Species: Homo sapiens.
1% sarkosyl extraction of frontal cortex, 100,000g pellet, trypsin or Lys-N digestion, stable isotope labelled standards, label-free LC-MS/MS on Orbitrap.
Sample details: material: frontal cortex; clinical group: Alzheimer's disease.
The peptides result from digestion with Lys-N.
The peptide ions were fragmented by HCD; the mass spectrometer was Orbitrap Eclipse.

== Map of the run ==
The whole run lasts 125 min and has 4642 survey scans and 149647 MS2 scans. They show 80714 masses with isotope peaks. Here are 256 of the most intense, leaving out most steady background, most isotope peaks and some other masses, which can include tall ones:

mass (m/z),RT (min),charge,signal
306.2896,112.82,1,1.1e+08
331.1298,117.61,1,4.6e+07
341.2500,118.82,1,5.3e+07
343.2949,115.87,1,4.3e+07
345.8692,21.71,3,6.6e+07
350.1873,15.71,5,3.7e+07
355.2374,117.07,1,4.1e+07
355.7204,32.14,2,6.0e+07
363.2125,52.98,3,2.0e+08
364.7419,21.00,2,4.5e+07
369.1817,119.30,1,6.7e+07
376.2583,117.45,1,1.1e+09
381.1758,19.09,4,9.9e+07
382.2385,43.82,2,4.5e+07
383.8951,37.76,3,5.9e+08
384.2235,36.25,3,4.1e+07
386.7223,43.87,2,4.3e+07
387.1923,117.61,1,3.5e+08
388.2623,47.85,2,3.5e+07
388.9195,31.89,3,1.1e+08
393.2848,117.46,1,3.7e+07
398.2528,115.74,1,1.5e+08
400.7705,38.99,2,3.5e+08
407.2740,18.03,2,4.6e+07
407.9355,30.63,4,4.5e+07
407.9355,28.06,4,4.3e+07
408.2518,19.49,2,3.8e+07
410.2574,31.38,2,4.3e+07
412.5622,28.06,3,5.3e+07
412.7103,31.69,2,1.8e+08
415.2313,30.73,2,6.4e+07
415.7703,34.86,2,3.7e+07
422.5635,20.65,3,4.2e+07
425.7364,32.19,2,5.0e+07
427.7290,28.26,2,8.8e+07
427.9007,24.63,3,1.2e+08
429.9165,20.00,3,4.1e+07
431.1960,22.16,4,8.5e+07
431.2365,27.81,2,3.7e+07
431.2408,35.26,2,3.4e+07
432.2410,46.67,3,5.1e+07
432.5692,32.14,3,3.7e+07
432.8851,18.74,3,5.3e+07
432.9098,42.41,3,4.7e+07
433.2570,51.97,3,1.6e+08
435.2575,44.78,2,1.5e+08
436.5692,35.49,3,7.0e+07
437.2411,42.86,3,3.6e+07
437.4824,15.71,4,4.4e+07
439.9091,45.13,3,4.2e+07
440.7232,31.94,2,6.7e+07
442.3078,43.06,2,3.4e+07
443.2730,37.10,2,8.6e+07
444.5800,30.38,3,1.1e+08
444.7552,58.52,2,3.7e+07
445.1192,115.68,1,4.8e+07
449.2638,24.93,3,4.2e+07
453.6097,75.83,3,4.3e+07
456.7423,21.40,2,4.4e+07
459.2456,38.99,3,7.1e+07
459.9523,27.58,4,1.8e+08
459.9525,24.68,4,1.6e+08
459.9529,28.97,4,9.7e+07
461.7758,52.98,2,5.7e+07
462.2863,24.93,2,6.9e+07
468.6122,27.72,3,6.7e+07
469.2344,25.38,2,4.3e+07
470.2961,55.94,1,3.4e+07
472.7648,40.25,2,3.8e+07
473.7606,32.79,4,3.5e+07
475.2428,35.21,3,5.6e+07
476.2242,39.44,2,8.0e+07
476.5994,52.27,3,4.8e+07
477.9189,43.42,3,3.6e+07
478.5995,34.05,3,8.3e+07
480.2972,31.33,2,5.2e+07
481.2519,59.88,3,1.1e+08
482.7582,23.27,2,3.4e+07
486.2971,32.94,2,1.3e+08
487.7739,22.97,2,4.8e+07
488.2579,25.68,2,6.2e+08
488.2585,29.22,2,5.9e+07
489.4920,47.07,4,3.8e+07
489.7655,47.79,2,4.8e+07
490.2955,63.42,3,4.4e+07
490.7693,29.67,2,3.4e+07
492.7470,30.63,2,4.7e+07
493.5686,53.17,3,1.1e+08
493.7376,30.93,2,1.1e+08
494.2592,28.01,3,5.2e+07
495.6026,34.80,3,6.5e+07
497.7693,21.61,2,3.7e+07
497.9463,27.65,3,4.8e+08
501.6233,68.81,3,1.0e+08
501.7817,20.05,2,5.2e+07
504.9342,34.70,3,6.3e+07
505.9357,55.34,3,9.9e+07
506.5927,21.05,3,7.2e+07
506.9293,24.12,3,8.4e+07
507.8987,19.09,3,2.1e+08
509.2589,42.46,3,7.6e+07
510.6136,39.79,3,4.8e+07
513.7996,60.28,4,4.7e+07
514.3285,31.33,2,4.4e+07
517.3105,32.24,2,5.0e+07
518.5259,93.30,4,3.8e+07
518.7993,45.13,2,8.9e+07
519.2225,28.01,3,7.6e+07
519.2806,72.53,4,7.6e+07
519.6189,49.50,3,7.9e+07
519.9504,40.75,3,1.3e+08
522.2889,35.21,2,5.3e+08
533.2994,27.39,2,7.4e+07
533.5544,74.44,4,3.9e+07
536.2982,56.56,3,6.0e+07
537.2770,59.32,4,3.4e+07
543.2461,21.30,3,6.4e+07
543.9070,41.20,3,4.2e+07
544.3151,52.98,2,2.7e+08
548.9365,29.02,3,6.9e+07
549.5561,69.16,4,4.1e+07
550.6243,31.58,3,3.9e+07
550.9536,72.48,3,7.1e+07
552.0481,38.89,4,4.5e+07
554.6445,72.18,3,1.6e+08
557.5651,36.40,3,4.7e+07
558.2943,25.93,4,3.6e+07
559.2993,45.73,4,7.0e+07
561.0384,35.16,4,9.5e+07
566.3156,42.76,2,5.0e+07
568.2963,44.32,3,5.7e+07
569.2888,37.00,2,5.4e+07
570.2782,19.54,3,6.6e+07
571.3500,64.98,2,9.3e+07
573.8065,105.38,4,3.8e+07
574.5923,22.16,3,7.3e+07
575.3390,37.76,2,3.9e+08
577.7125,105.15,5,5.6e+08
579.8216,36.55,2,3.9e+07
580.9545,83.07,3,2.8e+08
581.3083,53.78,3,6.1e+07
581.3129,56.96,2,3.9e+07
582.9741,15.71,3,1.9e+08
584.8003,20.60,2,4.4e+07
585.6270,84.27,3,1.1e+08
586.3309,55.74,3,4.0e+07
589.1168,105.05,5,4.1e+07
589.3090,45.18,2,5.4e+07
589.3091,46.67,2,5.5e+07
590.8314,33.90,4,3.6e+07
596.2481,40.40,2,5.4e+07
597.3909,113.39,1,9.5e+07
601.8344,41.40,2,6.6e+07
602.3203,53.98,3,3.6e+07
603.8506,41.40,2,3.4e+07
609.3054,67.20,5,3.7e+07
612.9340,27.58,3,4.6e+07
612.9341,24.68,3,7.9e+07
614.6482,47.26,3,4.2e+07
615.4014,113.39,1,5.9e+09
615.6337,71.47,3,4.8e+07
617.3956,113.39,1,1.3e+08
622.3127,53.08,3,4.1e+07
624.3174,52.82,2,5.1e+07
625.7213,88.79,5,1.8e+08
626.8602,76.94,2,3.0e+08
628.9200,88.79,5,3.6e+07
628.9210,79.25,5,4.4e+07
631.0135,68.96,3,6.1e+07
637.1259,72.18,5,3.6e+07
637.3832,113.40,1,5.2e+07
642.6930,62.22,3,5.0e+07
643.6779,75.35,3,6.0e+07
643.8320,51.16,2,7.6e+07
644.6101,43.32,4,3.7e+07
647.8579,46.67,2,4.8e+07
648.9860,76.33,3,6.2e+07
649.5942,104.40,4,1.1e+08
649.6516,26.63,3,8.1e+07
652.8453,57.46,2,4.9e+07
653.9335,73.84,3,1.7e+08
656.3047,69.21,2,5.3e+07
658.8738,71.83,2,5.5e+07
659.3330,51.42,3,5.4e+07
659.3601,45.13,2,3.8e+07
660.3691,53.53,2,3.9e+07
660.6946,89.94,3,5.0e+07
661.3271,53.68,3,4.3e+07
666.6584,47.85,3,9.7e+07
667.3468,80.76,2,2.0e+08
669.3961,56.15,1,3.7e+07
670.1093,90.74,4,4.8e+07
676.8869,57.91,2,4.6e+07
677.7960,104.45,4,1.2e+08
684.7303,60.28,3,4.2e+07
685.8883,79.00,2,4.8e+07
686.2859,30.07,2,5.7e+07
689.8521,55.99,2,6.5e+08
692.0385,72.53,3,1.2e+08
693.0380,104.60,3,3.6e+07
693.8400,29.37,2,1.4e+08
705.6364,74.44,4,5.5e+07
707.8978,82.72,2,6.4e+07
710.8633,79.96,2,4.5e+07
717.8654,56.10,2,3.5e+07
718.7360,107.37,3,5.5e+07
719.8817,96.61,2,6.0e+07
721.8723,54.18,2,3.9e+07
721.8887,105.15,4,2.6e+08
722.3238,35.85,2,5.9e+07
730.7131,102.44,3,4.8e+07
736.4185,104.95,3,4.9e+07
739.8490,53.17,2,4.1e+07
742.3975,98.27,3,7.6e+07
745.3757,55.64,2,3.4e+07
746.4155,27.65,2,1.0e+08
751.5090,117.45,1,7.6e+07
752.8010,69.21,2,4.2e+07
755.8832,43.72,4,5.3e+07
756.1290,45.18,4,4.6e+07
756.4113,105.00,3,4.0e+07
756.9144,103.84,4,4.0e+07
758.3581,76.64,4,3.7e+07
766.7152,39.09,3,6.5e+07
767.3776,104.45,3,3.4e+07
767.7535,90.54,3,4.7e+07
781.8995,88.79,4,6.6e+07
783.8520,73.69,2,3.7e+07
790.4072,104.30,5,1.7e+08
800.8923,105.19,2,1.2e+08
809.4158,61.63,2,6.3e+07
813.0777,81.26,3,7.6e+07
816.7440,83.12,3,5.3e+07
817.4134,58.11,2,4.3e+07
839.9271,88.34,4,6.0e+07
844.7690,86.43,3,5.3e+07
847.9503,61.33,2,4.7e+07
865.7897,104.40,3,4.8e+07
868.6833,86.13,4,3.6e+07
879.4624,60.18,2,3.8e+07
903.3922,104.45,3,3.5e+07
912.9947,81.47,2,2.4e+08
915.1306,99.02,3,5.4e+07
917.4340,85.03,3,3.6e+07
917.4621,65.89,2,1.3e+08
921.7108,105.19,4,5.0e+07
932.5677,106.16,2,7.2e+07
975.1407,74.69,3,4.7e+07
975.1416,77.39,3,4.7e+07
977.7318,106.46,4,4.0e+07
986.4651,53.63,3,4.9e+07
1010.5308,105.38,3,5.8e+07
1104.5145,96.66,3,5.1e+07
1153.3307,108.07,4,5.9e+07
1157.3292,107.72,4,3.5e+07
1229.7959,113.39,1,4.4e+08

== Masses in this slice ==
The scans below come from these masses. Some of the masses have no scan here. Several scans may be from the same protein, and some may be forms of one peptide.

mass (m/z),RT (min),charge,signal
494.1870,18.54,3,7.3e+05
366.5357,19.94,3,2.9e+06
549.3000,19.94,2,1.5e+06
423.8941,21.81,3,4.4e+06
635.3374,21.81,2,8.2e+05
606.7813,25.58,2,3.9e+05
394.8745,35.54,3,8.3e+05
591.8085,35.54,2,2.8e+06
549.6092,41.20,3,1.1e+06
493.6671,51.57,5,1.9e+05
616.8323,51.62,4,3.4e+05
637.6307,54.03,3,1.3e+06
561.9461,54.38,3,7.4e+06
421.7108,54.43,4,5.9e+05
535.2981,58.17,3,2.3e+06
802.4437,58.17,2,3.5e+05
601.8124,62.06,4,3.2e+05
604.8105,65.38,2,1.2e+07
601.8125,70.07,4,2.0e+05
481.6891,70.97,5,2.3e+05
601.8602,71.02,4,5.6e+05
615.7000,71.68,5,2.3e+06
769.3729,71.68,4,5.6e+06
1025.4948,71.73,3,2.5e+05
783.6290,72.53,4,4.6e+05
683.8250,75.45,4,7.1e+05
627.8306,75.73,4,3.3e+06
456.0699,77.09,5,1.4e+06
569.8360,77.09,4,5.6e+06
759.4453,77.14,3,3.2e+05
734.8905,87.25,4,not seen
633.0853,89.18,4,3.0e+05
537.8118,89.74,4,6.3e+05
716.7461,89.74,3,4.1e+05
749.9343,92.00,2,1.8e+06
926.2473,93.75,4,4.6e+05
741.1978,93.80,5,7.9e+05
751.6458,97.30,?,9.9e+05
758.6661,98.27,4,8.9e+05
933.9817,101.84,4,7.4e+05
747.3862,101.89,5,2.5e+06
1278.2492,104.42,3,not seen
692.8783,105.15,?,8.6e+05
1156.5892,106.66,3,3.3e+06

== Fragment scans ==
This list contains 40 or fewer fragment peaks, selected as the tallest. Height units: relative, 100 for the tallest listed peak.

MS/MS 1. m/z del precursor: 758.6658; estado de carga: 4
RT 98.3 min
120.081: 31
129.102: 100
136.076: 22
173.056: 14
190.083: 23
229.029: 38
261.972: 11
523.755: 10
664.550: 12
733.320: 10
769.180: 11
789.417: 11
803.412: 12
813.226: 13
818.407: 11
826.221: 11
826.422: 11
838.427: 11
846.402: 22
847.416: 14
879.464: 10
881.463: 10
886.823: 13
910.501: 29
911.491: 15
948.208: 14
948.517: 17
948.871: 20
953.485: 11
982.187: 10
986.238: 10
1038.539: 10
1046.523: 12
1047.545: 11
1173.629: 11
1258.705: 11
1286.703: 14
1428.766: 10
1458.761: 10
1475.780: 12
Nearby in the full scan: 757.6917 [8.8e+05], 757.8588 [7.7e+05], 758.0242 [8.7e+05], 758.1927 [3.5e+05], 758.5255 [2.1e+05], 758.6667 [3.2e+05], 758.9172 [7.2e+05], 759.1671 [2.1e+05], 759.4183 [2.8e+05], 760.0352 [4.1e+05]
Proposed peptide: KEASMEGIVTIVGLKPETTYAVRLAALNG [0.90]
Fragment ions: b26+++ at 910.501, y2 at 190.083, b8 at 846.402, immonium Y at 136.076, b27+++ at 948.208, y2-NH3 at 173.056, b25+++ at 886.823, y14 at 1475.780, b10 at 1046.523, a8 at 818.407, y14-NH3 at 1458.761, b10++ at 523.755, b7 at 733.320, b14 at 1428.766

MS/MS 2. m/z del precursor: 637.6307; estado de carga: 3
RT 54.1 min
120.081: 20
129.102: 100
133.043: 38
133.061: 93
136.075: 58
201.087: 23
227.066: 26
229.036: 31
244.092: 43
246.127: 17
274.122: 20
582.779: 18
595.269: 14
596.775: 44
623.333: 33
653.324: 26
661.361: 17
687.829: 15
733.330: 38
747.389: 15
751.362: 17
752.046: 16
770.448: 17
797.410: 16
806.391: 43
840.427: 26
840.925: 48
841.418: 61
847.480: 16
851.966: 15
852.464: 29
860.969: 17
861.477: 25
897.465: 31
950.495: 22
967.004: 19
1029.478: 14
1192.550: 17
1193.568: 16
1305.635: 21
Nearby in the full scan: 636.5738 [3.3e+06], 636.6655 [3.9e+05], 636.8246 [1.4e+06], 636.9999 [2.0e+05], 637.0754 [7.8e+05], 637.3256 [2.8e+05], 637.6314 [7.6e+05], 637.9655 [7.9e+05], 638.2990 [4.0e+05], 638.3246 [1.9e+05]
Proposed peptide: KVDKNDEAEYIC[+57.0215]IAEN [0.90]
Fragment ions: y1 at 133.061, immonium Y at 136.075, b10++ at 596.775, y2-H2O at 244.092, immonium C(cam) at 133.043, b12++ at 733.330, b11++ at 653.324, b11 at 1305.635, b10 at 1192.550, b9 at 1029.478

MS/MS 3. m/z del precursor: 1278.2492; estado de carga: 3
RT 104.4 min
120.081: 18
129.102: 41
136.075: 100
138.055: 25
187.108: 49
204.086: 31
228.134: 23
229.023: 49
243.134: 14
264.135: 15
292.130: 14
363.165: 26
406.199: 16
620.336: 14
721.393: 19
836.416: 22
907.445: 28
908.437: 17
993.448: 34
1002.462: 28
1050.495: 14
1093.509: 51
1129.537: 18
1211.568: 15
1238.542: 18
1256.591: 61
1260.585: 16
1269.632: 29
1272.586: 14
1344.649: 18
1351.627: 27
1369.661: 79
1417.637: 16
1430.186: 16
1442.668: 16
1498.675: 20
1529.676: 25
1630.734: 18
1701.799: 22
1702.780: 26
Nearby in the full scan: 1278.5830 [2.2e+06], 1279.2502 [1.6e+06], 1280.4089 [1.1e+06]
Proposed peptide: KSIQYTDAGEYIC[+57.0215]TASNTIGQDSQSMYLEVQYAP selected as M+1 [0.85]
Fragment ions: immonium Y at 136.075, b12 at 1369.661, b11 at 1256.591, b10 at 1093.509, y2 at 187.108, b18-H2O++ at 993.448, b8 at 907.445, b18++ at 1002.462, b12-H2O at 1351.627, QYA internal at 363.165, b13 at 1529.676, VQ internal at 228.134, b15 at 1701.799, b7 at 836.416, b27-NH3++ at 1498.675, b6 at 721.393, b14 at 1630.734, EYI internal at 406.199, QY-CO internal at 264.135, QY internal at 292.130, b5 at 620.336, b19-NH3++ at 1050.495, LE internal at 243.134

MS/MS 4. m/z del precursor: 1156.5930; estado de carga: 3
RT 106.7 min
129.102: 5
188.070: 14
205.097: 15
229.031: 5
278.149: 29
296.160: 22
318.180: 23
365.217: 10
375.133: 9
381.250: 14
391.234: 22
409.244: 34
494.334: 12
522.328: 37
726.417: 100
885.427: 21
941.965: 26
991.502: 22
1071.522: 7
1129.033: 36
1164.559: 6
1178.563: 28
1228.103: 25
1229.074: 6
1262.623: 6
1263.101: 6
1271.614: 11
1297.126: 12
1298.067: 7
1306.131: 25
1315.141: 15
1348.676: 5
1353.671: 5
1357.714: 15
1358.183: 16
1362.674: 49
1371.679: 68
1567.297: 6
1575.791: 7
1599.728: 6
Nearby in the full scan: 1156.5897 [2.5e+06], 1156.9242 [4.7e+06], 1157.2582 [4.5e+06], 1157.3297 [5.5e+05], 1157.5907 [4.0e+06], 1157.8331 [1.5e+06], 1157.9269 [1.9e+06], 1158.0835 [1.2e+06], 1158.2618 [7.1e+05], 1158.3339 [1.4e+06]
Proposed peptide: KNAPTPQEFREGEDAVIVC[+57.0215]DVVSSLPPTIIW [0.90]
Fragment ions: y6 at 726.417, b25++ at 1371.679, b25-H2O++ at 1362.674, PPTII internal at 522.328, b20++ at 1129.033, LPPT internal at 409.244, PTP-H2O internal at 278.149, b21++ at 1178.563, b17++ at 941.965, b22++ at 1228.103, b24-H2O++ at 1306.131, y2 at 318.180, PTP internal at 296.160, b18++ at 991.502, b16++ at 885.427, b24++ at 1315.141, y1 at 205.097, b23++ at 1271.614, VC[+57.0215]D internal at 375.133, b19++ at 1071.522, b29++ at 1575.791, b23-NH3++ at 1263.101, b14 at 1599.728, b23-H2O++ at 1262.623, b29-NH3++ at 1567.297

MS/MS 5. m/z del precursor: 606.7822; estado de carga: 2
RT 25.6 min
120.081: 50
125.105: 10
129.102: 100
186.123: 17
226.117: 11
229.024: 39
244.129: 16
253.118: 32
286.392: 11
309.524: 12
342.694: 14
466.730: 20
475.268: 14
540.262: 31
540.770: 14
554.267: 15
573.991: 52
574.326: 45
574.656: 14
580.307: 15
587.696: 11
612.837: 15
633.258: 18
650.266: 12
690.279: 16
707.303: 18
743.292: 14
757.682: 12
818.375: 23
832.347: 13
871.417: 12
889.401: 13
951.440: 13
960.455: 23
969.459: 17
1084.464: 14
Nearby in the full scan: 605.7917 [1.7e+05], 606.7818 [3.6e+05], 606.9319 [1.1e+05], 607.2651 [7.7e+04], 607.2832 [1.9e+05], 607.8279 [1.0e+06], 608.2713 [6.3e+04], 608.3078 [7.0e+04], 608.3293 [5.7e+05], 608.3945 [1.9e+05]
Proposed peptide: KDMEEGKAAFS [0.99]
Fragment ions: immonium F at 120.081, y2 at 253.118, b9 at 960.455, b7 at 818.375, b5 at 633.258, b2 at 244.129, b6 at 690.279, y6 at 580.307, b10++ at 554.267, y10 at 1084.464, b8 at 889.401, y9-H2O at 951.440, b2-H2O at 226.117

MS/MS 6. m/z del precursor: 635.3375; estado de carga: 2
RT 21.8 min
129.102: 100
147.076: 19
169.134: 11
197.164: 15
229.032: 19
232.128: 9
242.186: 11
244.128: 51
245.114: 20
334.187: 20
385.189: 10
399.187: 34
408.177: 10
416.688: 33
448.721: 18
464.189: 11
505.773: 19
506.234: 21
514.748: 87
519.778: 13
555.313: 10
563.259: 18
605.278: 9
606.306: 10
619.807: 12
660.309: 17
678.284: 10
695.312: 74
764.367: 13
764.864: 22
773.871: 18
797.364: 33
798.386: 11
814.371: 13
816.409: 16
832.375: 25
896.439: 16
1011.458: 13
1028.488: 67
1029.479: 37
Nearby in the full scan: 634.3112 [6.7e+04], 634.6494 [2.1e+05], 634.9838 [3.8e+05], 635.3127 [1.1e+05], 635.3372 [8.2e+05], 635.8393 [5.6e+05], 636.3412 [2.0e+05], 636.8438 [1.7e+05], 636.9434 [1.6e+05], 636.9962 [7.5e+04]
Proposed peptide: KIPVHPNDHVN [0.90]
Fragment ions: y9++ at 514.748, y6 at 695.312, y9 at 1028.488, y7++ at 416.688, y7 at 832.375, y9-NH3++ at 506.234, PVH internal at 334.187, PNDHV internal at 563.259, PVHPND internal at 660.309, y9-NH3 at 1011.458, b9++ at 519.778, b2 at 242.186, HPND internal at 464.189, y7-NH3++ at 408.177, y6-NH3 at 678.284, y2 at 232.128

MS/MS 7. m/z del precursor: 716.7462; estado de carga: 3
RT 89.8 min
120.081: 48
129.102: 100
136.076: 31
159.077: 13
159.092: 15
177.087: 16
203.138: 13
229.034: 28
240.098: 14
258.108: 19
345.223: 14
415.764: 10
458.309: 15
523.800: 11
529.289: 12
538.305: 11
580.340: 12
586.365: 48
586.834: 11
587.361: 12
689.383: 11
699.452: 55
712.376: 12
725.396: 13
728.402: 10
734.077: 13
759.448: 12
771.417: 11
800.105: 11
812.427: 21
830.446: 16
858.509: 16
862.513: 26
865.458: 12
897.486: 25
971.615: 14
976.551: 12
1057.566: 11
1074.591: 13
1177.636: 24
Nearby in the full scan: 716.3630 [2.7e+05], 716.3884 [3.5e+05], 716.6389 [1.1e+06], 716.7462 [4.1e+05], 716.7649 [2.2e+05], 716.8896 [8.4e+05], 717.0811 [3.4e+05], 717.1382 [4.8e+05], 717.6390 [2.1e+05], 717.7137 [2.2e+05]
Proposed peptide: KDVRFIVLSNNYLQIRGI [0.99]
Fragment ions: y6 at 699.452, immonium F at 120.081, y5 at 586.365, immonium Y at 136.076, y7 at 862.513, y10 at 1177.636, b7 at 858.509, y4 at 458.309, y3 at 345.223, b8 at 971.615, b12++ at 725.396, b6 at 759.448, y8 at 976.551, b10++ at 586.834

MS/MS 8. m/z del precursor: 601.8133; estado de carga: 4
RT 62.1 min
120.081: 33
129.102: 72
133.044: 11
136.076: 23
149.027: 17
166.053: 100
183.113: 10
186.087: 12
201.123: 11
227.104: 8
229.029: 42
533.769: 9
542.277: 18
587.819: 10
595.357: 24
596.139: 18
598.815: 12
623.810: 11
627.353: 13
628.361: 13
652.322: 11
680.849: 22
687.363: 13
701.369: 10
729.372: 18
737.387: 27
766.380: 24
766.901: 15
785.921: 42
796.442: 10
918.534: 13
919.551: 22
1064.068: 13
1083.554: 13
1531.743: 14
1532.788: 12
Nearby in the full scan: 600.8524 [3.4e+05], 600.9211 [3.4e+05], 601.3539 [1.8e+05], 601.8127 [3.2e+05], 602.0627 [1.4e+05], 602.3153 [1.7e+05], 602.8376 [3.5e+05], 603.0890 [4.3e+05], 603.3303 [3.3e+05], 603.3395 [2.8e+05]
Proposed peptide: KRAAAEVNQDYGLDPKIANAIM[+15.9949] [0.90]
Fragment ions: y1 at 166.053, PKIANA internal at 595.357, b14++ at 766.380, immonium Y at 136.076, b10++ at 542.277, b14 at 1531.743, b6 at 627.353, b10 at 1083.554, b11++ at 623.810, b12++ at 652.322, b10-NH3++ at 533.769

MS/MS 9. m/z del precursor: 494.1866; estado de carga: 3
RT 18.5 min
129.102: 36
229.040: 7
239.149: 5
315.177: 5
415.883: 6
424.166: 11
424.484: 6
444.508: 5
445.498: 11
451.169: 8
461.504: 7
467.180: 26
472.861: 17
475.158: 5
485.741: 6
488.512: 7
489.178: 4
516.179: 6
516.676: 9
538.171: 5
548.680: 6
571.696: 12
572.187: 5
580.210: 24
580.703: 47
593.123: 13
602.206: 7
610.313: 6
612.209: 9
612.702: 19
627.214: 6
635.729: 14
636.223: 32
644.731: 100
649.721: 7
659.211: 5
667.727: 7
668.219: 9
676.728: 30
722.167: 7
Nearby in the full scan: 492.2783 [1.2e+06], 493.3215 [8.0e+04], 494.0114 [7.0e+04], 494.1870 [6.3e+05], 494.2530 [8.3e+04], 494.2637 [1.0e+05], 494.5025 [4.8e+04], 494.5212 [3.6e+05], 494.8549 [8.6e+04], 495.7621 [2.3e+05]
Proposed peptide: no peptide assigned

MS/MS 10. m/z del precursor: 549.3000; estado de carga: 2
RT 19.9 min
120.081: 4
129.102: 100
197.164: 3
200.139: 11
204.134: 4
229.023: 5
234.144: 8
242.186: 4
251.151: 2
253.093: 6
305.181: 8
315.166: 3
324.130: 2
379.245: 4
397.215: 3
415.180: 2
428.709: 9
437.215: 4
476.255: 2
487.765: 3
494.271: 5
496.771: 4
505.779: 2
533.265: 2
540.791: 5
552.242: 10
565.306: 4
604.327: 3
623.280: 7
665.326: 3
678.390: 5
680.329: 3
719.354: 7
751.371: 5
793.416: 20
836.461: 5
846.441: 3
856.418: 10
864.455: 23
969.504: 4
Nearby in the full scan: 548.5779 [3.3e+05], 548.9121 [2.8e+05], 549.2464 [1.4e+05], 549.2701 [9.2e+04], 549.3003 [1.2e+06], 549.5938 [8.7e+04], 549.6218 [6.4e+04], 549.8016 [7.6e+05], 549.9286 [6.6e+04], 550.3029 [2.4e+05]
Proposed peptide: KLHDALDAKS [0.99]
Fragment ions: b8 at 864.455, b7 at 793.416, AK internal at 200.139, y8 at 856.418, y8++ at 428.709, y2 at 234.144, y3 at 305.181, y7 at 719.354, HD internal at 253.093, b4 at 494.271, a8 at 836.461, b6 at 678.390, p-NH3++ at 540.791, y9 at 969.504, b2 at 242.186, b9++ at 496.771, LHDA internal at 437.215, b5 at 565.306, b3 at 379.245, y6 at 604.327, DAK internal at 315.166, b8-H2O at 846.441, b9-H2O++ at 487.765, b7++ at 397.215, HDA internal at 324.130, DALD internal at 415.180, b4-H2O at 476.255, LH internal at 251.151

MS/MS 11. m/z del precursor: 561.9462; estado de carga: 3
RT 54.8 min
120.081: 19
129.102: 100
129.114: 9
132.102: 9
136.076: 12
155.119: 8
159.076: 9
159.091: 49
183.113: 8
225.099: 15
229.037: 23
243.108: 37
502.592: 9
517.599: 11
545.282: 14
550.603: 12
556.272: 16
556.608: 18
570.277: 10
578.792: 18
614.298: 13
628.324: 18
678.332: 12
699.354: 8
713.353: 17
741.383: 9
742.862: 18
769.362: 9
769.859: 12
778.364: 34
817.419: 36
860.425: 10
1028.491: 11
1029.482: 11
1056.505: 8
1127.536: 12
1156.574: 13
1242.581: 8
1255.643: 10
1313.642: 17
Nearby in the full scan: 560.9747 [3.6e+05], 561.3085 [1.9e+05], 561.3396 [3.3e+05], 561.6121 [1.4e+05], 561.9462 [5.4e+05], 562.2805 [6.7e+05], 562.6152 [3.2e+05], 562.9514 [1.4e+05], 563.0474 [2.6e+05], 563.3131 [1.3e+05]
Proposed peptide: KAEWRAVGEEVWHS [0.90]
Fragment ions: immonium W at 159.091, y2 at 243.108, y13++ at 778.364, p-NH3+++ iso1 at 556.608, b10++ at 578.792, b11++ at 628.324, p-NH3+++ at 556.272, y2-H2O at 225.099, b10 at 1156.574, y13-NH3++ at 769.859, y11++ at 678.332, b11 at 1255.643, b10-NH3++ at 570.277, y13-H2O++ at 769.362, immonium R at 129.114, b2-NH3 at 183.113

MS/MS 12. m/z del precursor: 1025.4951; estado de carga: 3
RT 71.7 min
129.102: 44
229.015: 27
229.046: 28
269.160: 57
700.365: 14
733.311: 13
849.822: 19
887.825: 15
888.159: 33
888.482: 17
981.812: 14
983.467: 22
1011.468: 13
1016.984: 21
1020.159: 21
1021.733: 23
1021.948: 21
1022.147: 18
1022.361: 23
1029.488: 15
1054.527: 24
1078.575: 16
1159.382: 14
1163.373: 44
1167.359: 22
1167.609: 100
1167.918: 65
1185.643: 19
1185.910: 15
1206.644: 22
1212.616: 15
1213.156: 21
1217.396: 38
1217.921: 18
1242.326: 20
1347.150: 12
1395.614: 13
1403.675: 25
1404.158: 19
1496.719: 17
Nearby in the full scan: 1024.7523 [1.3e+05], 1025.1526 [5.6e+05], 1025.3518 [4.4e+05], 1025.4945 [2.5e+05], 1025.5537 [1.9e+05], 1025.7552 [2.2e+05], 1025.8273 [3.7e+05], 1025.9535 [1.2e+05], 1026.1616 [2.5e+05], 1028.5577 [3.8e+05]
Proposed peptide: KVDKNDEAEYIC[+57.0215]IAENKAGEQDATIHL [0.60]
Fragment ions: y2 at 269.160, b25++ at 1403.675, y10 at 1054.527, y9 at 983.467, y14 at 1496.719, b9 at 1029.488, b6 at 700.365, b9-H2O at 1011.468

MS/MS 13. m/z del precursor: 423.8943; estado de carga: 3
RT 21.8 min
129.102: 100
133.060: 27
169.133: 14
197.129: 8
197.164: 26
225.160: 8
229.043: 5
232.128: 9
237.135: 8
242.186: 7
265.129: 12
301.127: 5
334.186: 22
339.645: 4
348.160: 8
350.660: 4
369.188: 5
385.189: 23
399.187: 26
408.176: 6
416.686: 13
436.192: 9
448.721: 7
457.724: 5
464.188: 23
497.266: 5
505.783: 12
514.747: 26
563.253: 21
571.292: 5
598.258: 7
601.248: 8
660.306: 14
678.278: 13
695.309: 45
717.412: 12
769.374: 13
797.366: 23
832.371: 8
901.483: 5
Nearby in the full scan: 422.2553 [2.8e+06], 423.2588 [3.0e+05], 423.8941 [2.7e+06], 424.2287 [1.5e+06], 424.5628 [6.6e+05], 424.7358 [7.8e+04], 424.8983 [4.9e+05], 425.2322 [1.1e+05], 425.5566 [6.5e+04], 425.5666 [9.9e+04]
Same neutral mass as scan 6, in a different charge state and at about the same time. Recurring here: scan 6's b2, y2, y6, y7, y7++ and y9++.
Proposed peptide: KIPVHPNDHVN [0.99]
Fragment ions: y6 at 695.309, y1 at 133.060, y9++ at 514.747, HPND internal at 464.188, PVH internal at 334.186, PNDHV internal at 563.253, PVHPND internal at 660.306, y6-NH3 at 678.278, y7++ at 416.686, y2 at 232.128, y6++ at 348.160, b2-NH3 at 225.160, y7 at 832.371, y5 at 598.258, b2 at 242.186, y7-NH3++ at 408.176, y10++ at 571.292, y3 at 369.188, b8 at 901.483, y6-NH3++ at 339.645

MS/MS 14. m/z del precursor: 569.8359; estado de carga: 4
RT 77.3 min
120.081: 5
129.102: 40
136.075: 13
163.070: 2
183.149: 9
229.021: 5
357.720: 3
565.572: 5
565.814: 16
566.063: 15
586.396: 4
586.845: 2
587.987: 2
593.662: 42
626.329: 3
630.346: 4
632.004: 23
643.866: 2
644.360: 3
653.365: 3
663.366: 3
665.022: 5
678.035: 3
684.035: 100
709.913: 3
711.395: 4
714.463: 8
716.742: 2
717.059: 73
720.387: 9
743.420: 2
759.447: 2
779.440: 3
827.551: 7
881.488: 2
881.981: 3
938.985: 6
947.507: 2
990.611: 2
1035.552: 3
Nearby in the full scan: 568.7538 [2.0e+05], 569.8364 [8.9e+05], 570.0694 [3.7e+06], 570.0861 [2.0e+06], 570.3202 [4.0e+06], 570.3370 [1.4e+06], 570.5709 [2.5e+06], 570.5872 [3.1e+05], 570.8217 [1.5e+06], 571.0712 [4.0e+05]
Compared with scan 7, this peptide measures about 128.10 Da heavier. Recurring here: scan 7's b6 and b10++. Moved by the same mass: scan 7's y4 to 586.396 (y5 here), y5 to 714.463 (y6 here), y6 to 827.551 (y7 here), y7 to 990.611 (y8 here).
Proposed peptide: KDVRFIVLSNNYLQIRGIK [0.90]
Fragment ions: y1-H2O at 129.102, immonium Y at 136.075, y6 at 714.463, y7 at 827.551, immonium F at 120.081, p-NH3++++ at 565.572, y5 at 586.396, y11++ at 653.365, y11-H2O++ at 644.360, y12++ at 709.913, b6 at 759.447, y18+++ at 716.742, b10++ at 586.845, y8 at 990.611, b11++ at 643.866

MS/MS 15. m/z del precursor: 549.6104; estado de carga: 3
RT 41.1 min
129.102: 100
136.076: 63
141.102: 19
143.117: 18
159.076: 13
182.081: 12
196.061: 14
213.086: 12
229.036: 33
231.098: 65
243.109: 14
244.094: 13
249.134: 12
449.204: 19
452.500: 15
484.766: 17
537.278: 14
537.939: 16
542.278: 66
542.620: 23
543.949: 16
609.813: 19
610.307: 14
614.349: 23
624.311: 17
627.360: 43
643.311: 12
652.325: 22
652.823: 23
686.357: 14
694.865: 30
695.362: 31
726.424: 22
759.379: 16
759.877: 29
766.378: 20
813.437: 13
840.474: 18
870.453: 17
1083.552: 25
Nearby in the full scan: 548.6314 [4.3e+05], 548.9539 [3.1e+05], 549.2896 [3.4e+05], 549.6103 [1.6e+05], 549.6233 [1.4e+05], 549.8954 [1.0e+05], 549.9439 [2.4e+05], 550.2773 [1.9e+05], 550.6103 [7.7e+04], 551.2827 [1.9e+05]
Compared with scan 8, this peptide measures about 757.41 Da lighter. Recurring here: that scan's b6, b10, b10++, b12++ and b14++.
Proposed peptide: KRAAAEVNQDYGLDP [0.99]
Fragment ions: b10++ at 542.278, y2 at 231.098, immonium Y at 136.076, b6 at 627.360, y14++ at 759.877, b10 at 1083.552, b12++ iso1 at 652.823, b12++ at 652.325, b7 at 726.424, b14++ at 766.378, DYGL internal at 449.204, b8 at 840.474, b9++ at 484.766, NQ internal at 243.109, QD internal at 244.094, b12-H2O++ at 643.311, y2-H2O at 213.086

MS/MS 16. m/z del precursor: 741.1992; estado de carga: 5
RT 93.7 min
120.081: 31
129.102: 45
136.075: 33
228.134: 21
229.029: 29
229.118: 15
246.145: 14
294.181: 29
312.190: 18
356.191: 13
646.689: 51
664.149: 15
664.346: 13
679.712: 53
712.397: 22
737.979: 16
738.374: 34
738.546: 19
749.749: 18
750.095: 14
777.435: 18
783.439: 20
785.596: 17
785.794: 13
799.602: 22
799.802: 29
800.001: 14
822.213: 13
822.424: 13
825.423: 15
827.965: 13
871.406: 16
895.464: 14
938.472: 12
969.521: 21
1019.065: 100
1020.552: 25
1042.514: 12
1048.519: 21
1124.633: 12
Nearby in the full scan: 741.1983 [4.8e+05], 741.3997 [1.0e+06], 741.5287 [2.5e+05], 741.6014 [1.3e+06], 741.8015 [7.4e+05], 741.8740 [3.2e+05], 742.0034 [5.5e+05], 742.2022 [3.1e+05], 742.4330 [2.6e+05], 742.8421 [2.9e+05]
Proposed peptide: KEFAQIIKIGRTHTQDAVPLTLGQEFSGYVQQV [0.60]
Fragment ions: b18++ at 1019.065, b18+++ at 679.712, b17+++ at 646.689, immonium Y at 136.075, immonium F at 120.081, PLT-H2O internal at 294.181, y2-H2O at 228.134, b17++ at 969.521, b21+++ at 783.439, PLT internal at 312.190, b20+++ at 749.749, y2-NH3 at 229.118, y2 at 246.145, y3-H2O at 356.191

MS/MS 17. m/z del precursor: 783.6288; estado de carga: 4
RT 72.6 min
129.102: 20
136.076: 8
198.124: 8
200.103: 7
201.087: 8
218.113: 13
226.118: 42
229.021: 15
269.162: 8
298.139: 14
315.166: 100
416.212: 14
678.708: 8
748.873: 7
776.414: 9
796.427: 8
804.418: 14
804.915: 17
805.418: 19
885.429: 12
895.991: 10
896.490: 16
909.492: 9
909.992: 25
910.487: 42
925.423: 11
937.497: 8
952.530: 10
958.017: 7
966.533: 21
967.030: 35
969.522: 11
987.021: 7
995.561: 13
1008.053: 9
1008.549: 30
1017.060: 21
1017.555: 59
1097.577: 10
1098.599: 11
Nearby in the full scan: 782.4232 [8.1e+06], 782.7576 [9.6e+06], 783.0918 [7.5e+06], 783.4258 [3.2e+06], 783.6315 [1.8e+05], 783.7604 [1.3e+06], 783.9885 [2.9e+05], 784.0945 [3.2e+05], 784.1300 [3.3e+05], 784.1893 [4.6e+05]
Proposed peptide: KVDKND[+57.0215]EAEYIC[+57.0215]IAENKAGEQDATIHL [0.05]; KVD[+57.0215]KNDEAEYIC[+57.0215]IAENKAGEQDATIHL [0.05]; KVDK[+57.0215]NDEAEYIC[+57.0215]IAENKAGEQDATIHL [0.05]; KVDKNDEAE[+57.0215]YIC[+57.0215]IAENKAGEQDATIHL [0.05]
Fragment ions, assuming the first: y15++ at 805.418, y16++ at 885.429, immonium Y at 136.076, y2 at 269.162, y14++ at 748.873

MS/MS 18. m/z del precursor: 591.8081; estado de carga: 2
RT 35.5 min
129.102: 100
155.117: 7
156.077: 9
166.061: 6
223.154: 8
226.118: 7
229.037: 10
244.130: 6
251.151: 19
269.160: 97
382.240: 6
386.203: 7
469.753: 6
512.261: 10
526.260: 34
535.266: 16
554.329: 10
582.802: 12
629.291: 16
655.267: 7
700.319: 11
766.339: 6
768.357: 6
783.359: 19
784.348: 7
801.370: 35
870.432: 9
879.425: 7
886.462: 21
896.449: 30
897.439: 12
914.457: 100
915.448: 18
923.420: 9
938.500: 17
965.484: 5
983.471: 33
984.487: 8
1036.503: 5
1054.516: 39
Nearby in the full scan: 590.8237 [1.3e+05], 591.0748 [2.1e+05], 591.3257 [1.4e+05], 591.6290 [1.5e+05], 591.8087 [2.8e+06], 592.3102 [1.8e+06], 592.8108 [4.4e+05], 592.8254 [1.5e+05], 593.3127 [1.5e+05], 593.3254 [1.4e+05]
Proposed peptide: KAGEQDATIHL [0.99]
Fragment ions: b9 at 914.457, y2 at 269.160, y10 at 1054.516, b8 at 801.370, b10++ at 526.260, y9 at 983.471, b9-H2O at 896.449, a9 at 886.462, b8-H2O at 783.359, y2-H2O at 251.151, b6 at 629.291, p-H2O++ at 582.802, b9-NH3 at 897.439, b7 at 700.319, y5 at 554.329, b4 at 386.203, b8-NH3 at 784.348, y3 at 382.240, y10-H2O at 1036.503

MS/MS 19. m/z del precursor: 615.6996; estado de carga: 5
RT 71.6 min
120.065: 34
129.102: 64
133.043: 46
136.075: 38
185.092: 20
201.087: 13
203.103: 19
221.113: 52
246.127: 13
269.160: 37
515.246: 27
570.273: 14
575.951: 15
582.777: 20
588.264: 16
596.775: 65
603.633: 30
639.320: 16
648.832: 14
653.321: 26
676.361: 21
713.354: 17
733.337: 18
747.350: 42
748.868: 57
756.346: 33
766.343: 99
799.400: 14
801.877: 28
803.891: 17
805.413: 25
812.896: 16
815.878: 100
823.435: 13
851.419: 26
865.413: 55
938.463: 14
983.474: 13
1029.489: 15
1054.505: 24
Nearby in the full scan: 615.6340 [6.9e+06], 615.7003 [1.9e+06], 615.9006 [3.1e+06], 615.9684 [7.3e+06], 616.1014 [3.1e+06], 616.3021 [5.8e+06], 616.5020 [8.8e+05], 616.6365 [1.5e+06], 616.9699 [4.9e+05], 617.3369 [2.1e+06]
Against scan 2, the neutral mass is about 1163.59 Da heavier. Recurring here: that scan's b9, b10++, b11++ and b12++.
Proposed peptide: KVDKNDEAEYIC[+57.0215]IAENKAGEQDATIHL [0.90]
Fragment ions: b10++ at 596.775, y14++ at 748.868, immonium C(cam) at 133.043, immonium Y at 136.075, y2 at 269.160, b9++ at 515.246, b11++ at 653.321, y15++ at 805.413, y10 at 1054.505, b12++ at 733.337, y13++ at 713.354, b10-NH3++ at 588.264, b9 at 1029.489, y12++ at 648.832, y9 at 983.474

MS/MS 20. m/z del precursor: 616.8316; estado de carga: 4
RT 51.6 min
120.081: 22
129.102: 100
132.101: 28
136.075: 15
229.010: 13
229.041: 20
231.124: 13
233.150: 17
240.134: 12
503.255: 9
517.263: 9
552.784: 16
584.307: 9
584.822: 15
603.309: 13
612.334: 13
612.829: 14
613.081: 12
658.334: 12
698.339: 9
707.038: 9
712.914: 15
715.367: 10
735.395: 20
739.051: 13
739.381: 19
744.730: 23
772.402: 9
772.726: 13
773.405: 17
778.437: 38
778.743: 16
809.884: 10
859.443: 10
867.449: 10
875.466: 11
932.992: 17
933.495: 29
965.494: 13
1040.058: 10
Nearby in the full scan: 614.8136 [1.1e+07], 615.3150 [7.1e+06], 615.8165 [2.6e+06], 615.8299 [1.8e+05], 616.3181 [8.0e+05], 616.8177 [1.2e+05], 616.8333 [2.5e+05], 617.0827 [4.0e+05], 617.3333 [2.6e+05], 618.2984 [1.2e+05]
Proposed peptide: KQETLDGHMVVRSHARVSSLTL [0.90]
Fragment ions: y14++ at 778.437, y17++ iso1 at 933.495, y1 at 132.101, b20+++ at 744.730, b2-H2O++ at 120.081, y2 at 233.150, y17++ at 932.992, y13++ at 712.914, p-H2O++++ at 612.334, b2-NH3 at 240.134, y16++ at 875.466, y19++ at 1040.058, b6 at 715.367, b19+++ at 707.038, b6-NH3 at 698.339

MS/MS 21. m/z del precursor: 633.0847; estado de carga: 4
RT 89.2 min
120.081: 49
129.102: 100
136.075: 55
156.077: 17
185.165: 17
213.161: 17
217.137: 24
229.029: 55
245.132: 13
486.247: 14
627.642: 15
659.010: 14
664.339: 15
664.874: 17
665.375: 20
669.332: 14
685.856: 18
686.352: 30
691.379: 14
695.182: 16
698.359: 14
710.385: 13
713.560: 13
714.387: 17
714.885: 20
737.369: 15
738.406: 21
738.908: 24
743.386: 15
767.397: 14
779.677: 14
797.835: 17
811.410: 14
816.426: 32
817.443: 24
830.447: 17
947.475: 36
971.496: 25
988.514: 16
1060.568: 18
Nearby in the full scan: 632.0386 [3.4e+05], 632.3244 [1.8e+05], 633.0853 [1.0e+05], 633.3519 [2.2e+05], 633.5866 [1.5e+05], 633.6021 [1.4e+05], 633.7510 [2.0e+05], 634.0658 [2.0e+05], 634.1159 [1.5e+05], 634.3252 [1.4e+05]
Proposed peptide: KLMNESLMLVTALNPHIGYDKAA [0.90]
Fragment ions: immonium Y at 136.075, b8 at 947.475, b7 at 816.426, y13++ iso1 at 686.352, y9 at 971.496, b13-NH3++ iso1 at 714.885, y13++ at 685.856, b9 at 1060.568, b13-NH3++ at 714.387, y7 at 737.369, y9++ at 486.247

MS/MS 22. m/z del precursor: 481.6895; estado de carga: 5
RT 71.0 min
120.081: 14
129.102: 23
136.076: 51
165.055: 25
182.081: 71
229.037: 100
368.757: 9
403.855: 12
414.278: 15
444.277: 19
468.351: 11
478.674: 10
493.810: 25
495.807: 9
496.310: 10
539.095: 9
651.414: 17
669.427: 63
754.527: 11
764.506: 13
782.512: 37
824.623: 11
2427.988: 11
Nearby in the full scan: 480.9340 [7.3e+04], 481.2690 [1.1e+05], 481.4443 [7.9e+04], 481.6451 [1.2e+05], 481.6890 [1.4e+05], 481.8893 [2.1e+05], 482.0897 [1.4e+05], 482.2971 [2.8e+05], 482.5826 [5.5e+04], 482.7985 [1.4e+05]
Proposed peptide: KKDVRFIVLSNNYLQIRGIK [0.90]
Fragment ions: immonium Y at 136.076, b8++ at 493.810, b2++ at 129.102, b7++ at 444.277, y7++ at 414.278, immonium F at 120.081, y8++ iso1 at 496.310, y8++ at 495.807

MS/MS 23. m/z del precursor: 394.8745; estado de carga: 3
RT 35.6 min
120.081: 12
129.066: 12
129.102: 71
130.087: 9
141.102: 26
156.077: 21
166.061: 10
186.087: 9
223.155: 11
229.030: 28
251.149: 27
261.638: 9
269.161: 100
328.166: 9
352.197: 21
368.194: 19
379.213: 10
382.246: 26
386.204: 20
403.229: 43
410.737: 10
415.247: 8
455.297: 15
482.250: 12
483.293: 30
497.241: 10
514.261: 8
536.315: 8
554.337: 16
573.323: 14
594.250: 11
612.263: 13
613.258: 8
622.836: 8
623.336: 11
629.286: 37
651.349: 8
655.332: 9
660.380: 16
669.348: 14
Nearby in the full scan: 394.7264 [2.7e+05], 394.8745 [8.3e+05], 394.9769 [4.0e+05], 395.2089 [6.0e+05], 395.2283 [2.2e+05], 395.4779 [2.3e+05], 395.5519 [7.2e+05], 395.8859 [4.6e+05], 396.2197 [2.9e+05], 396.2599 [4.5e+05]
Same neutral mass as scan 18, at another charge and at about the same time. Shared peaks include scan 18's b4, b6, y2, y3 and y5.
Proposed peptide: KAGEQDATIHL [0.99]
Fragment ions: y2 at 269.161, b6 at 629.286, y4 at 483.293, y2-H2O at 251.149, y3 at 382.246, TIH internal at 352.197, b4 at 386.204, b4-H2O at 368.194, y5 at 554.337, y6 at 669.348, b6-NH3 at 612.263, b3-H2O++ at 120.081, AG internal at 129.066, b5-NH3 at 497.241, y6-H2O at 651.349, b5 at 514.261, y5-H2O at 536.315

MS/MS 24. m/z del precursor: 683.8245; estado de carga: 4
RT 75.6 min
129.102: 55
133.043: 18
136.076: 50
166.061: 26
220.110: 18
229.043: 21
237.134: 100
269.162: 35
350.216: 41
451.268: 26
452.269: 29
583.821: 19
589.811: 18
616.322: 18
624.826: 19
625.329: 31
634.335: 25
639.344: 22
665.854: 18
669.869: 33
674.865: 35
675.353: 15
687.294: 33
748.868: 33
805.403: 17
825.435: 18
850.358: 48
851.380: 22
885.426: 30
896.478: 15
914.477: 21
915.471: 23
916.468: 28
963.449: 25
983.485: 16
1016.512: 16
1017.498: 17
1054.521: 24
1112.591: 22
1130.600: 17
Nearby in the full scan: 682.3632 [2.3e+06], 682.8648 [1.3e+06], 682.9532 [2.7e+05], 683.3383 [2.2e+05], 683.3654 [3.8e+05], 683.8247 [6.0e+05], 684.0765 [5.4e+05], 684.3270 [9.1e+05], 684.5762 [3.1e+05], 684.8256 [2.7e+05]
Against scan 19, the neutral mass is about 342.19 Da lighter. Recurring here: that scan's y2, y9, y10, y14++ and y15++. Moved by the same mass: scan 19's b9 to 687.294 (b6 here).
Proposed peptide: KNDEAEYIC[+57.0215]IAENKAGEQDATIHL [0.90]
Fragment ions: immonium Y at 136.076, b7 at 850.358, y2 at 269.162, y14++ at 748.868, b6 at 687.294, y16++ at 885.426, b8 at 963.449, y10 at 1054.521, immonium C(cam) at 133.043, y15++ at 805.403, y9 at 983.485

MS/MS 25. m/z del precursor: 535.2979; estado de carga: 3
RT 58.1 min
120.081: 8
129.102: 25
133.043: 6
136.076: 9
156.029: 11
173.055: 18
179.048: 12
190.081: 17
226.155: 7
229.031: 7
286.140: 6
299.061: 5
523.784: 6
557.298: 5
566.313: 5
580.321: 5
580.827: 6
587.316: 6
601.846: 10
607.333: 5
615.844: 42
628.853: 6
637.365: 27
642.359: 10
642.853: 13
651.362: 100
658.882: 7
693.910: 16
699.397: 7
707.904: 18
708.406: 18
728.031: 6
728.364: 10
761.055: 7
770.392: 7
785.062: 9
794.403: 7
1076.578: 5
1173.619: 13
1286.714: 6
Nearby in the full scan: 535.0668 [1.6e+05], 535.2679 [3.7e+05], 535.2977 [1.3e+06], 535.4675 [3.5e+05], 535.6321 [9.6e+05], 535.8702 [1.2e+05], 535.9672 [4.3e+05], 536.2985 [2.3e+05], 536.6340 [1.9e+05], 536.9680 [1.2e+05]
Proposed peptide: KPETTYAVRLAALNG [0.99]
Fragment ions: b12++ at 651.362, b11++ at 615.844, b13++ iso1 at 708.406, b13++ at 707.904, y2-NH3 at 173.055, y2 at 190.081, b12-NH3++ at 642.853, b12-H2O++ at 642.359, immonium Y at 136.076, b2 at 226.155, b13-NH3++ at 699.397, b9++ at 523.784, b10++ iso1 at 580.827, y3-NH3 at 286.140, y11-NH3++ at 566.313, b10++ at 580.321, b11-NH3++ at 607.333

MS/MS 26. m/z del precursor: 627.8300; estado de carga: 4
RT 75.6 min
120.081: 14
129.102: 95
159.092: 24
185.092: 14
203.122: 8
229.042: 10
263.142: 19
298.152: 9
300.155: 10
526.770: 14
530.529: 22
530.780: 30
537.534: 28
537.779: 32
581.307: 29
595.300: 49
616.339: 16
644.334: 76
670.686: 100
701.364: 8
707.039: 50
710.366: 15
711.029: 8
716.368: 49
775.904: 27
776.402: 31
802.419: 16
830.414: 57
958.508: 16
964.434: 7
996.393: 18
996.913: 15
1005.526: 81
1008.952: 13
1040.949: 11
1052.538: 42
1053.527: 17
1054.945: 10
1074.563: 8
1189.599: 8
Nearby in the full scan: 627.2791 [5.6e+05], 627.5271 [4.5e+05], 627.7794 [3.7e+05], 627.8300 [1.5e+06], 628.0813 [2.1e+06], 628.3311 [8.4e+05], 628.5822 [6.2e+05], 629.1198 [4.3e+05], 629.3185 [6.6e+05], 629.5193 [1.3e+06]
Proposed peptide: RALSSEWKPEIRLPSGSDHVML [0.90]
Fragment ions: b18+++ at 670.686, b18++ at 1005.526, b6 at 644.334, b7 at 830.414, b19+++ at 716.368, y14++ iso1 at 776.402, y14++ at 775.904, immonium W at 159.092, y2 at 263.142, a7 at 802.419, a6 at 616.339, b8 at 958.508, PS internal at 185.092

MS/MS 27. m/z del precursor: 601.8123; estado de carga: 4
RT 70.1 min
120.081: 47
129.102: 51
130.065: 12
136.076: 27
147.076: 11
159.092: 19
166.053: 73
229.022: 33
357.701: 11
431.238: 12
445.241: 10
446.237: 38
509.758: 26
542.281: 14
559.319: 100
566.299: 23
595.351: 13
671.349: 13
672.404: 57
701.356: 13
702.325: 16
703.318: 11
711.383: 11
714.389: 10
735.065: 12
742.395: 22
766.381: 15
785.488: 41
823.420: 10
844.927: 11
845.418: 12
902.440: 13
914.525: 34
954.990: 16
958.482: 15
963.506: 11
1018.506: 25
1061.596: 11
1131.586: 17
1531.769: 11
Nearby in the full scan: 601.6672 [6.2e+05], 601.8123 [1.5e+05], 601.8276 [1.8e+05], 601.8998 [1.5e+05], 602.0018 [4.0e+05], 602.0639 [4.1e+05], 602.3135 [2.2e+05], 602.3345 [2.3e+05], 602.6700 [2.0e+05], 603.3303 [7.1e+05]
Same precursor as scan 8, but 8 min later. The peaks in common include that scan's b10++, b14, b14++ and y1.
Proposed peptide: KRAAAEVNQDYGLDPKIANAIM[+15.9949] [0.60]
Fragment ions: y1 at 166.053, immonium Y at 136.076, b14++ at 766.381, b10++ at 542.281, b14 at 1531.769

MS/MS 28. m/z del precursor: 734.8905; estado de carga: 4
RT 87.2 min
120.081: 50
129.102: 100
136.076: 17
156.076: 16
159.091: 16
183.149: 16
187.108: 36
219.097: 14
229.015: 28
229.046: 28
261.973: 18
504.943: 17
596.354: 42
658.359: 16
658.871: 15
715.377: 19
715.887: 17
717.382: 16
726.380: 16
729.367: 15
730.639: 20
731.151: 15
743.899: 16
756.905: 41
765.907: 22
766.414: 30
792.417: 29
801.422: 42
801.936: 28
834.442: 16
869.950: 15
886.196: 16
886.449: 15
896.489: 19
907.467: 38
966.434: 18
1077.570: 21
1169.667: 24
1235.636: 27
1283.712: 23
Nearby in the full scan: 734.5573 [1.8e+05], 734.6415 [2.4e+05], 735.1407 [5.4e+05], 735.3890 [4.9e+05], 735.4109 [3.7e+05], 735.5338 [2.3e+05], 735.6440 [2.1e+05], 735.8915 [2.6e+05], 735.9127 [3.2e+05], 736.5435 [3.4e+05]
Proposed peptide: KAAMPRIYELAAGGTAVGTGLNTRIGFAE selected as M+1 [0.90]
Fragment ions: immonium F at 120.081, b16++ at 801.422, b15-H2O++ at 756.905, y8 at 907.467, b15++ iso1 at 766.414, b16-H2O++ at 792.417, y12 at 1235.636, b15++ at 765.907, y10 at 1077.570, b14++ at 715.377, immonium Y at 136.076, b12++ at 658.359, y2 at 219.097

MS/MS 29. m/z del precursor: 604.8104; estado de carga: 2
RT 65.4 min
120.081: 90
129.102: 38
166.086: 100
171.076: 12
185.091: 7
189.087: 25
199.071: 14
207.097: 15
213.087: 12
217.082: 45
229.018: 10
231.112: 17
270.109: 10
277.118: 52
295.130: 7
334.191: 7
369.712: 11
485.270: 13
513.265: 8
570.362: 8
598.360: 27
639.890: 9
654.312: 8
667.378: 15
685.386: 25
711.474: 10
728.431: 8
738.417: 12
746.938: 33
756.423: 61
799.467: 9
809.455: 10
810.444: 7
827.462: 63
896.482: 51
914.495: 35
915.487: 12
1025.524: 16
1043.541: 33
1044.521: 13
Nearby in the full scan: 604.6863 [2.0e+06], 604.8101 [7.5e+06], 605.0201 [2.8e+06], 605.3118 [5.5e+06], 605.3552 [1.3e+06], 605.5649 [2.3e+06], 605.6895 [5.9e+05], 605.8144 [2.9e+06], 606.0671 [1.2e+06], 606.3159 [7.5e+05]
Proposed peptide: KGLGEISAASEF [0.99]
Fragment ions: y1 at 166.086, immonium F at 120.081, b9 at 827.462, b8 at 756.423, y2-H2O at 277.118, b10-H2O at 896.482, SE internal at 217.082, b10 at 914.495, b11 at 1043.541, b6 at 598.360, SE-CO internal at 189.087, b7 at 685.386, b11-H2O at 1025.524, b7-H2O at 667.378, SE-H2O internal at 199.071, b5 at 485.270, b8-H2O at 738.417, b8-H2O++ at 369.712, b9-H2O at 809.455, a9 at 799.467, a6 at 570.362, b11-H2O++ at 513.265, a8 at 728.431, b9-NH3 at 810.444, y2 at 295.130, b7-H2O++ at 334.191

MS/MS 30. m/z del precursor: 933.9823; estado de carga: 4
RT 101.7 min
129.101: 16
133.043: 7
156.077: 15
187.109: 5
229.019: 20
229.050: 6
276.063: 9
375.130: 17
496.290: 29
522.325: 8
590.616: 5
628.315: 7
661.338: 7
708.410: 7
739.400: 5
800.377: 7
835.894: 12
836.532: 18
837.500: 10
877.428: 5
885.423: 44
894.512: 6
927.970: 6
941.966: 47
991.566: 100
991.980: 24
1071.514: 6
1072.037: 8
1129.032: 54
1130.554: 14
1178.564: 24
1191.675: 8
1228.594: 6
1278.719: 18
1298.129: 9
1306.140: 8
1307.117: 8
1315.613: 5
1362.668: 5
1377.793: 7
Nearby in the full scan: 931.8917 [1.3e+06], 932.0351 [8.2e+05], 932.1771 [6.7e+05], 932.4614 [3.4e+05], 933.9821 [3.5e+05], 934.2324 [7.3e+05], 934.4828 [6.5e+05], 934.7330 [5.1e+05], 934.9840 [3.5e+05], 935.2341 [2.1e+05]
Relative to scan 4, this peptide measures about 265.14 Da heavier. Shared peaks include that scan's b16++, b17++, b19++, b20++ and b21++. Moved by the same mass: scan 4's y6 to 991.566 (y8 here).
Proposed peptide: KNAPTPQEFREGEDAVIVC[+57.0215]DVVSSLPPTIIWKH [0.90]
Fragment ions: y8 at 991.566, b20++ at 1129.032, b17++ at 941.966, b16++ at 885.423, y8++ at 496.290, b21++ at 1178.564, y11 at 1278.719, VC[+57.0215]D internal at 375.130, y1 at 156.077, b15++ at 835.894, C[+57.0215]D internal at 276.063, PPTII internal at 522.325, y10 at 1191.675, b24-H2O++ at 1306.140, PPTIIW internal at 708.410, b17+++ at 628.315, y12 at 1377.793, b18+++ at 661.338, b14++ at 800.377, immonium C(cam) at 133.043, b19++ at 1071.514, y7 at 894.512, b25-H2O++ at 1362.668, b16+++ at 590.616, VS internal at 187.109

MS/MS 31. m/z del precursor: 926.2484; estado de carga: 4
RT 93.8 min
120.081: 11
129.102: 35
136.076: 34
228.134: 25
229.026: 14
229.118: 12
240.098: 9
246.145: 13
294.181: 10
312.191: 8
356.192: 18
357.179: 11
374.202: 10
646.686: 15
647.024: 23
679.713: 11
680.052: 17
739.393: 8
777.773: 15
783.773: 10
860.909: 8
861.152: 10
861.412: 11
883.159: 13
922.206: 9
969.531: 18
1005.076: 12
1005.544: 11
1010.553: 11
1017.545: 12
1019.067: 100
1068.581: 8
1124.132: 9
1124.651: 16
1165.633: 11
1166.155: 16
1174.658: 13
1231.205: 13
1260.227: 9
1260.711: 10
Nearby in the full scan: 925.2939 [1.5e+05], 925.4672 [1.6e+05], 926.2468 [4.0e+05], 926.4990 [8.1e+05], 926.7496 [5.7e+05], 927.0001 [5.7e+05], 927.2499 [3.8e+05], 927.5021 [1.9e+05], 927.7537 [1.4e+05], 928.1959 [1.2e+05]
Proposed peptide: KEFAQIIKIGRTHTQDAVPLTLGQEFSGYVQQV [0.60]
Fragment ions: b18++ at 1019.067, immonium Y at 136.076, y2-H2O at 228.134, b17+++ iso1 at 647.024, b17++ at 969.531, y3-H2O at 356.192, b18+++ iso1 at 680.052, b21-NH3++ at 1166.155, b17+++ at 646.686, y2 at 246.145, b22++ at 1231.205, b21++ at 1174.658, y2-NH3 at 229.118, b18+++ at 679.713, b18-NH3++ at 1010.553, immonium F at 120.081, y3-NH3 at 357.179, PLT-H2O internal at 294.181, y3 at 374.202, b20++ at 1124.132, PLT internal at 312.191

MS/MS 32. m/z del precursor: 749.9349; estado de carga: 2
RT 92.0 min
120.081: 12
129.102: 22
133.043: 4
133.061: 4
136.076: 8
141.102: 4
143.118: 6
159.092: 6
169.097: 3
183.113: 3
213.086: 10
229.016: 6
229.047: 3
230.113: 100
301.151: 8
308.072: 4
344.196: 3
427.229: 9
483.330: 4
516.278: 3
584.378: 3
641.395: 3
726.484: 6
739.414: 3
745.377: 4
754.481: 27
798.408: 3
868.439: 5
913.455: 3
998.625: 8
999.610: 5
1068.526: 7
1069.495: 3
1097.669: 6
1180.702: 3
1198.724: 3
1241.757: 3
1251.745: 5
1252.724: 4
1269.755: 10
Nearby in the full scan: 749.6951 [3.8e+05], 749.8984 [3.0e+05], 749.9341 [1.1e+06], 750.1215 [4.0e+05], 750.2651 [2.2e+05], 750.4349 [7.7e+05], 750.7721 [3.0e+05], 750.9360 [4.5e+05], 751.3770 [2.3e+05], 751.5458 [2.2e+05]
Proposed peptide: KVAALTGLPFVTAPN [0.99]
Fragment ions: y2 at 230.113, b8 at 754.481, immonium F at 120.081, b13 at 1269.755, y2-NH3 at 213.086, y3 at 301.151, b11 at 1097.669, a8 at 726.484, b13-H2O at 1251.745, AP-CO internal at 141.102, y1 at 133.061, b5 at 483.330, b13-NH3 at 1252.724, y7 at 745.377, b12 at 1198.724, PFVTA internal at 516.278, PFV internal at 344.196, b7 at 641.395, b6 at 584.378, AP internal at 169.097, a13 at 1241.757, b12-H2O at 1180.702

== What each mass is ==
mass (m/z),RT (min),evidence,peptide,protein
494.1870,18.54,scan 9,unknown,-
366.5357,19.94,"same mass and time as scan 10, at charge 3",KLHDALDAKS,FH
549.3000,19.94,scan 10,KLHDALDAKS,FH
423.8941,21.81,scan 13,KIPVHPNDHVN,FH
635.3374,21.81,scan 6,KIPVHPNDHVN,FH
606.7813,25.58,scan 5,KDMEEGKAAFS,NCAM1
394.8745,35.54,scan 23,KAGEQDATIHL,NCAM1
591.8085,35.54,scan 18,KAGEQDATIHL,NCAM1
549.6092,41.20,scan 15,KRAAAEVNQDYGLDP,FH
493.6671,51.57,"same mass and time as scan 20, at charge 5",KQETLDGHMVVRSHARVSSLTL,NCAM1
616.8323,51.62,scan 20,KQETLDGHMVVRSHARVSSLTL,NCAM1
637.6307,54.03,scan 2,KVDKNDEAEYIC[+57.0215]IAEN,NCAM1
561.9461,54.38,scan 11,KAEWRAVGEEVWHS,NCAM1
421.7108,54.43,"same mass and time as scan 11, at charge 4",KAEWRAVGEEVWHS,NCAM1
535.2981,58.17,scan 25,KPETTYAVRLAALNG,NCAM1
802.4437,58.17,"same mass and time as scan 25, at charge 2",KPETTYAVRLAALNG,NCAM1
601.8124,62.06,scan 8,KRAAAEVNQDYGLDPKIANAIM[+15.9949],FH
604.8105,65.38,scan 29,KGLGEISAASEF,NCAM1
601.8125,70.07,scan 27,KRAAAEVNQDYGLDPKIANAIM[+15.9949] (uncertain),"FH, if the peptide is right"
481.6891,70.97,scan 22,KKDVRFIVLSNNYLQIRGIK,NCAM1
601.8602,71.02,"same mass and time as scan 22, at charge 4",KKDVRFIVLSNNYLQIRGIK,NCAM1
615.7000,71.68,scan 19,KVDKNDEAEYIC[+57.0215]IAENKAGEQDATIHL,NCAM1
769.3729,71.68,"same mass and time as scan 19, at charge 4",KVDKNDEAEYIC[+57.0215]IAENKAGEQDATIHL,NCAM1
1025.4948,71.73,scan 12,KVDKNDEAEYIC[+57.0215]IAENKAGEQDATIHL (uncertain),"NCAM1, if the peptide is right"
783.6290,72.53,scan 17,KVDKND[+57.0215]EAEYIC[+57.0215]IAENKAGEQDATIHL (only a guess),"NCAM1, if the peptide is right"
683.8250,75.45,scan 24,KNDEAEYIC[+57.0215]IAENKAGEQDATIHL,NCAM1
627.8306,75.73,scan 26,RALSSEWKPEIRLPSGSDHVML,NCAM1
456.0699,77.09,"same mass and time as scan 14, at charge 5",KDVRFIVLSNNYLQIRGIK,NCAM1
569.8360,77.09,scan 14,KDVRFIVLSNNYLQIRGIK,NCAM1
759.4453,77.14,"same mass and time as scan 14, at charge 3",KDVRFIVLSNNYLQIRGIK,NCAM1
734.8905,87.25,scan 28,KAAMPRIYELAAGGTAVGTGLNTRIGFAE selected as M+1,FH
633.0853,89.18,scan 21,KLMNESLMLVTALNPHIGYDKAA,FH
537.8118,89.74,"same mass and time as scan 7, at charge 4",KDVRFIVLSNNYLQIRGI,NCAM1
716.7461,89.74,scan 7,KDVRFIVLSNNYLQIRGI,NCAM1
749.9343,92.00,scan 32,KVAALTGLPFVTAPN,FH
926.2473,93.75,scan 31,KEFAQIIKIGRTHTQDAVPLTLGQEFSGYVQQV (uncertain),"FH, if the peptide is right"
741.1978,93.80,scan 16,KEFAQIIKIGRTHTQDAVPLTLGQEFSGYVQQV (uncertain),"FH, if the peptide is right"
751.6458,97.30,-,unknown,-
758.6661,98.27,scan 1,KEASMEGIVTIVGLKPETTYAVRLAALNG,NCAM1
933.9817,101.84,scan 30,KNAPTPQEFREGEDAVIVC[+57.0215]DVVSSLPPTIIWKH,NCAM1
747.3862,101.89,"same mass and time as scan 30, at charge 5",KNAPTPQEFREGEDAVIVC[+57.0215]DVVSSLPPTIIWKH,NCAM1
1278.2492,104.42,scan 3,KSIQYTDAGEYIC[+57.0215]TASNTIGQDSQSMYLEVQYAP selected as M+1,NCAM1
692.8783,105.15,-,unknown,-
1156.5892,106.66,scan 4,KNAPTPQEFREGEDAVIVC[+57.0215]DVVSSLPPTIIW,NCAM1

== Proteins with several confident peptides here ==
- Scans 1, 2, 3, 4, 5, 7, 11, 14, 18, 19, 20, 22, 23, 24, 25, 26, 29 and 30: 17 peptides of Neural cell adhesion molecule 1 (NCAM1, P13591). These scans cover residues 121-153, 161-180, 276-302, 361-416, 544-557, 563-603, 650-671 and 770-780 of its 858 residues. Scans 12 and 17 may belong here too.
- Scans 6, 8, 10, 13, 15, 21, 28 and 32: 7 peptides of Fumarate hydratase, mitochondrial (FH, P07954). These scans cover residues 100-121, 172-182, 213-222, 263-291, 296-310 and 447-469 of its 510 residues. Scans 16, 27 and 31 may belong here too.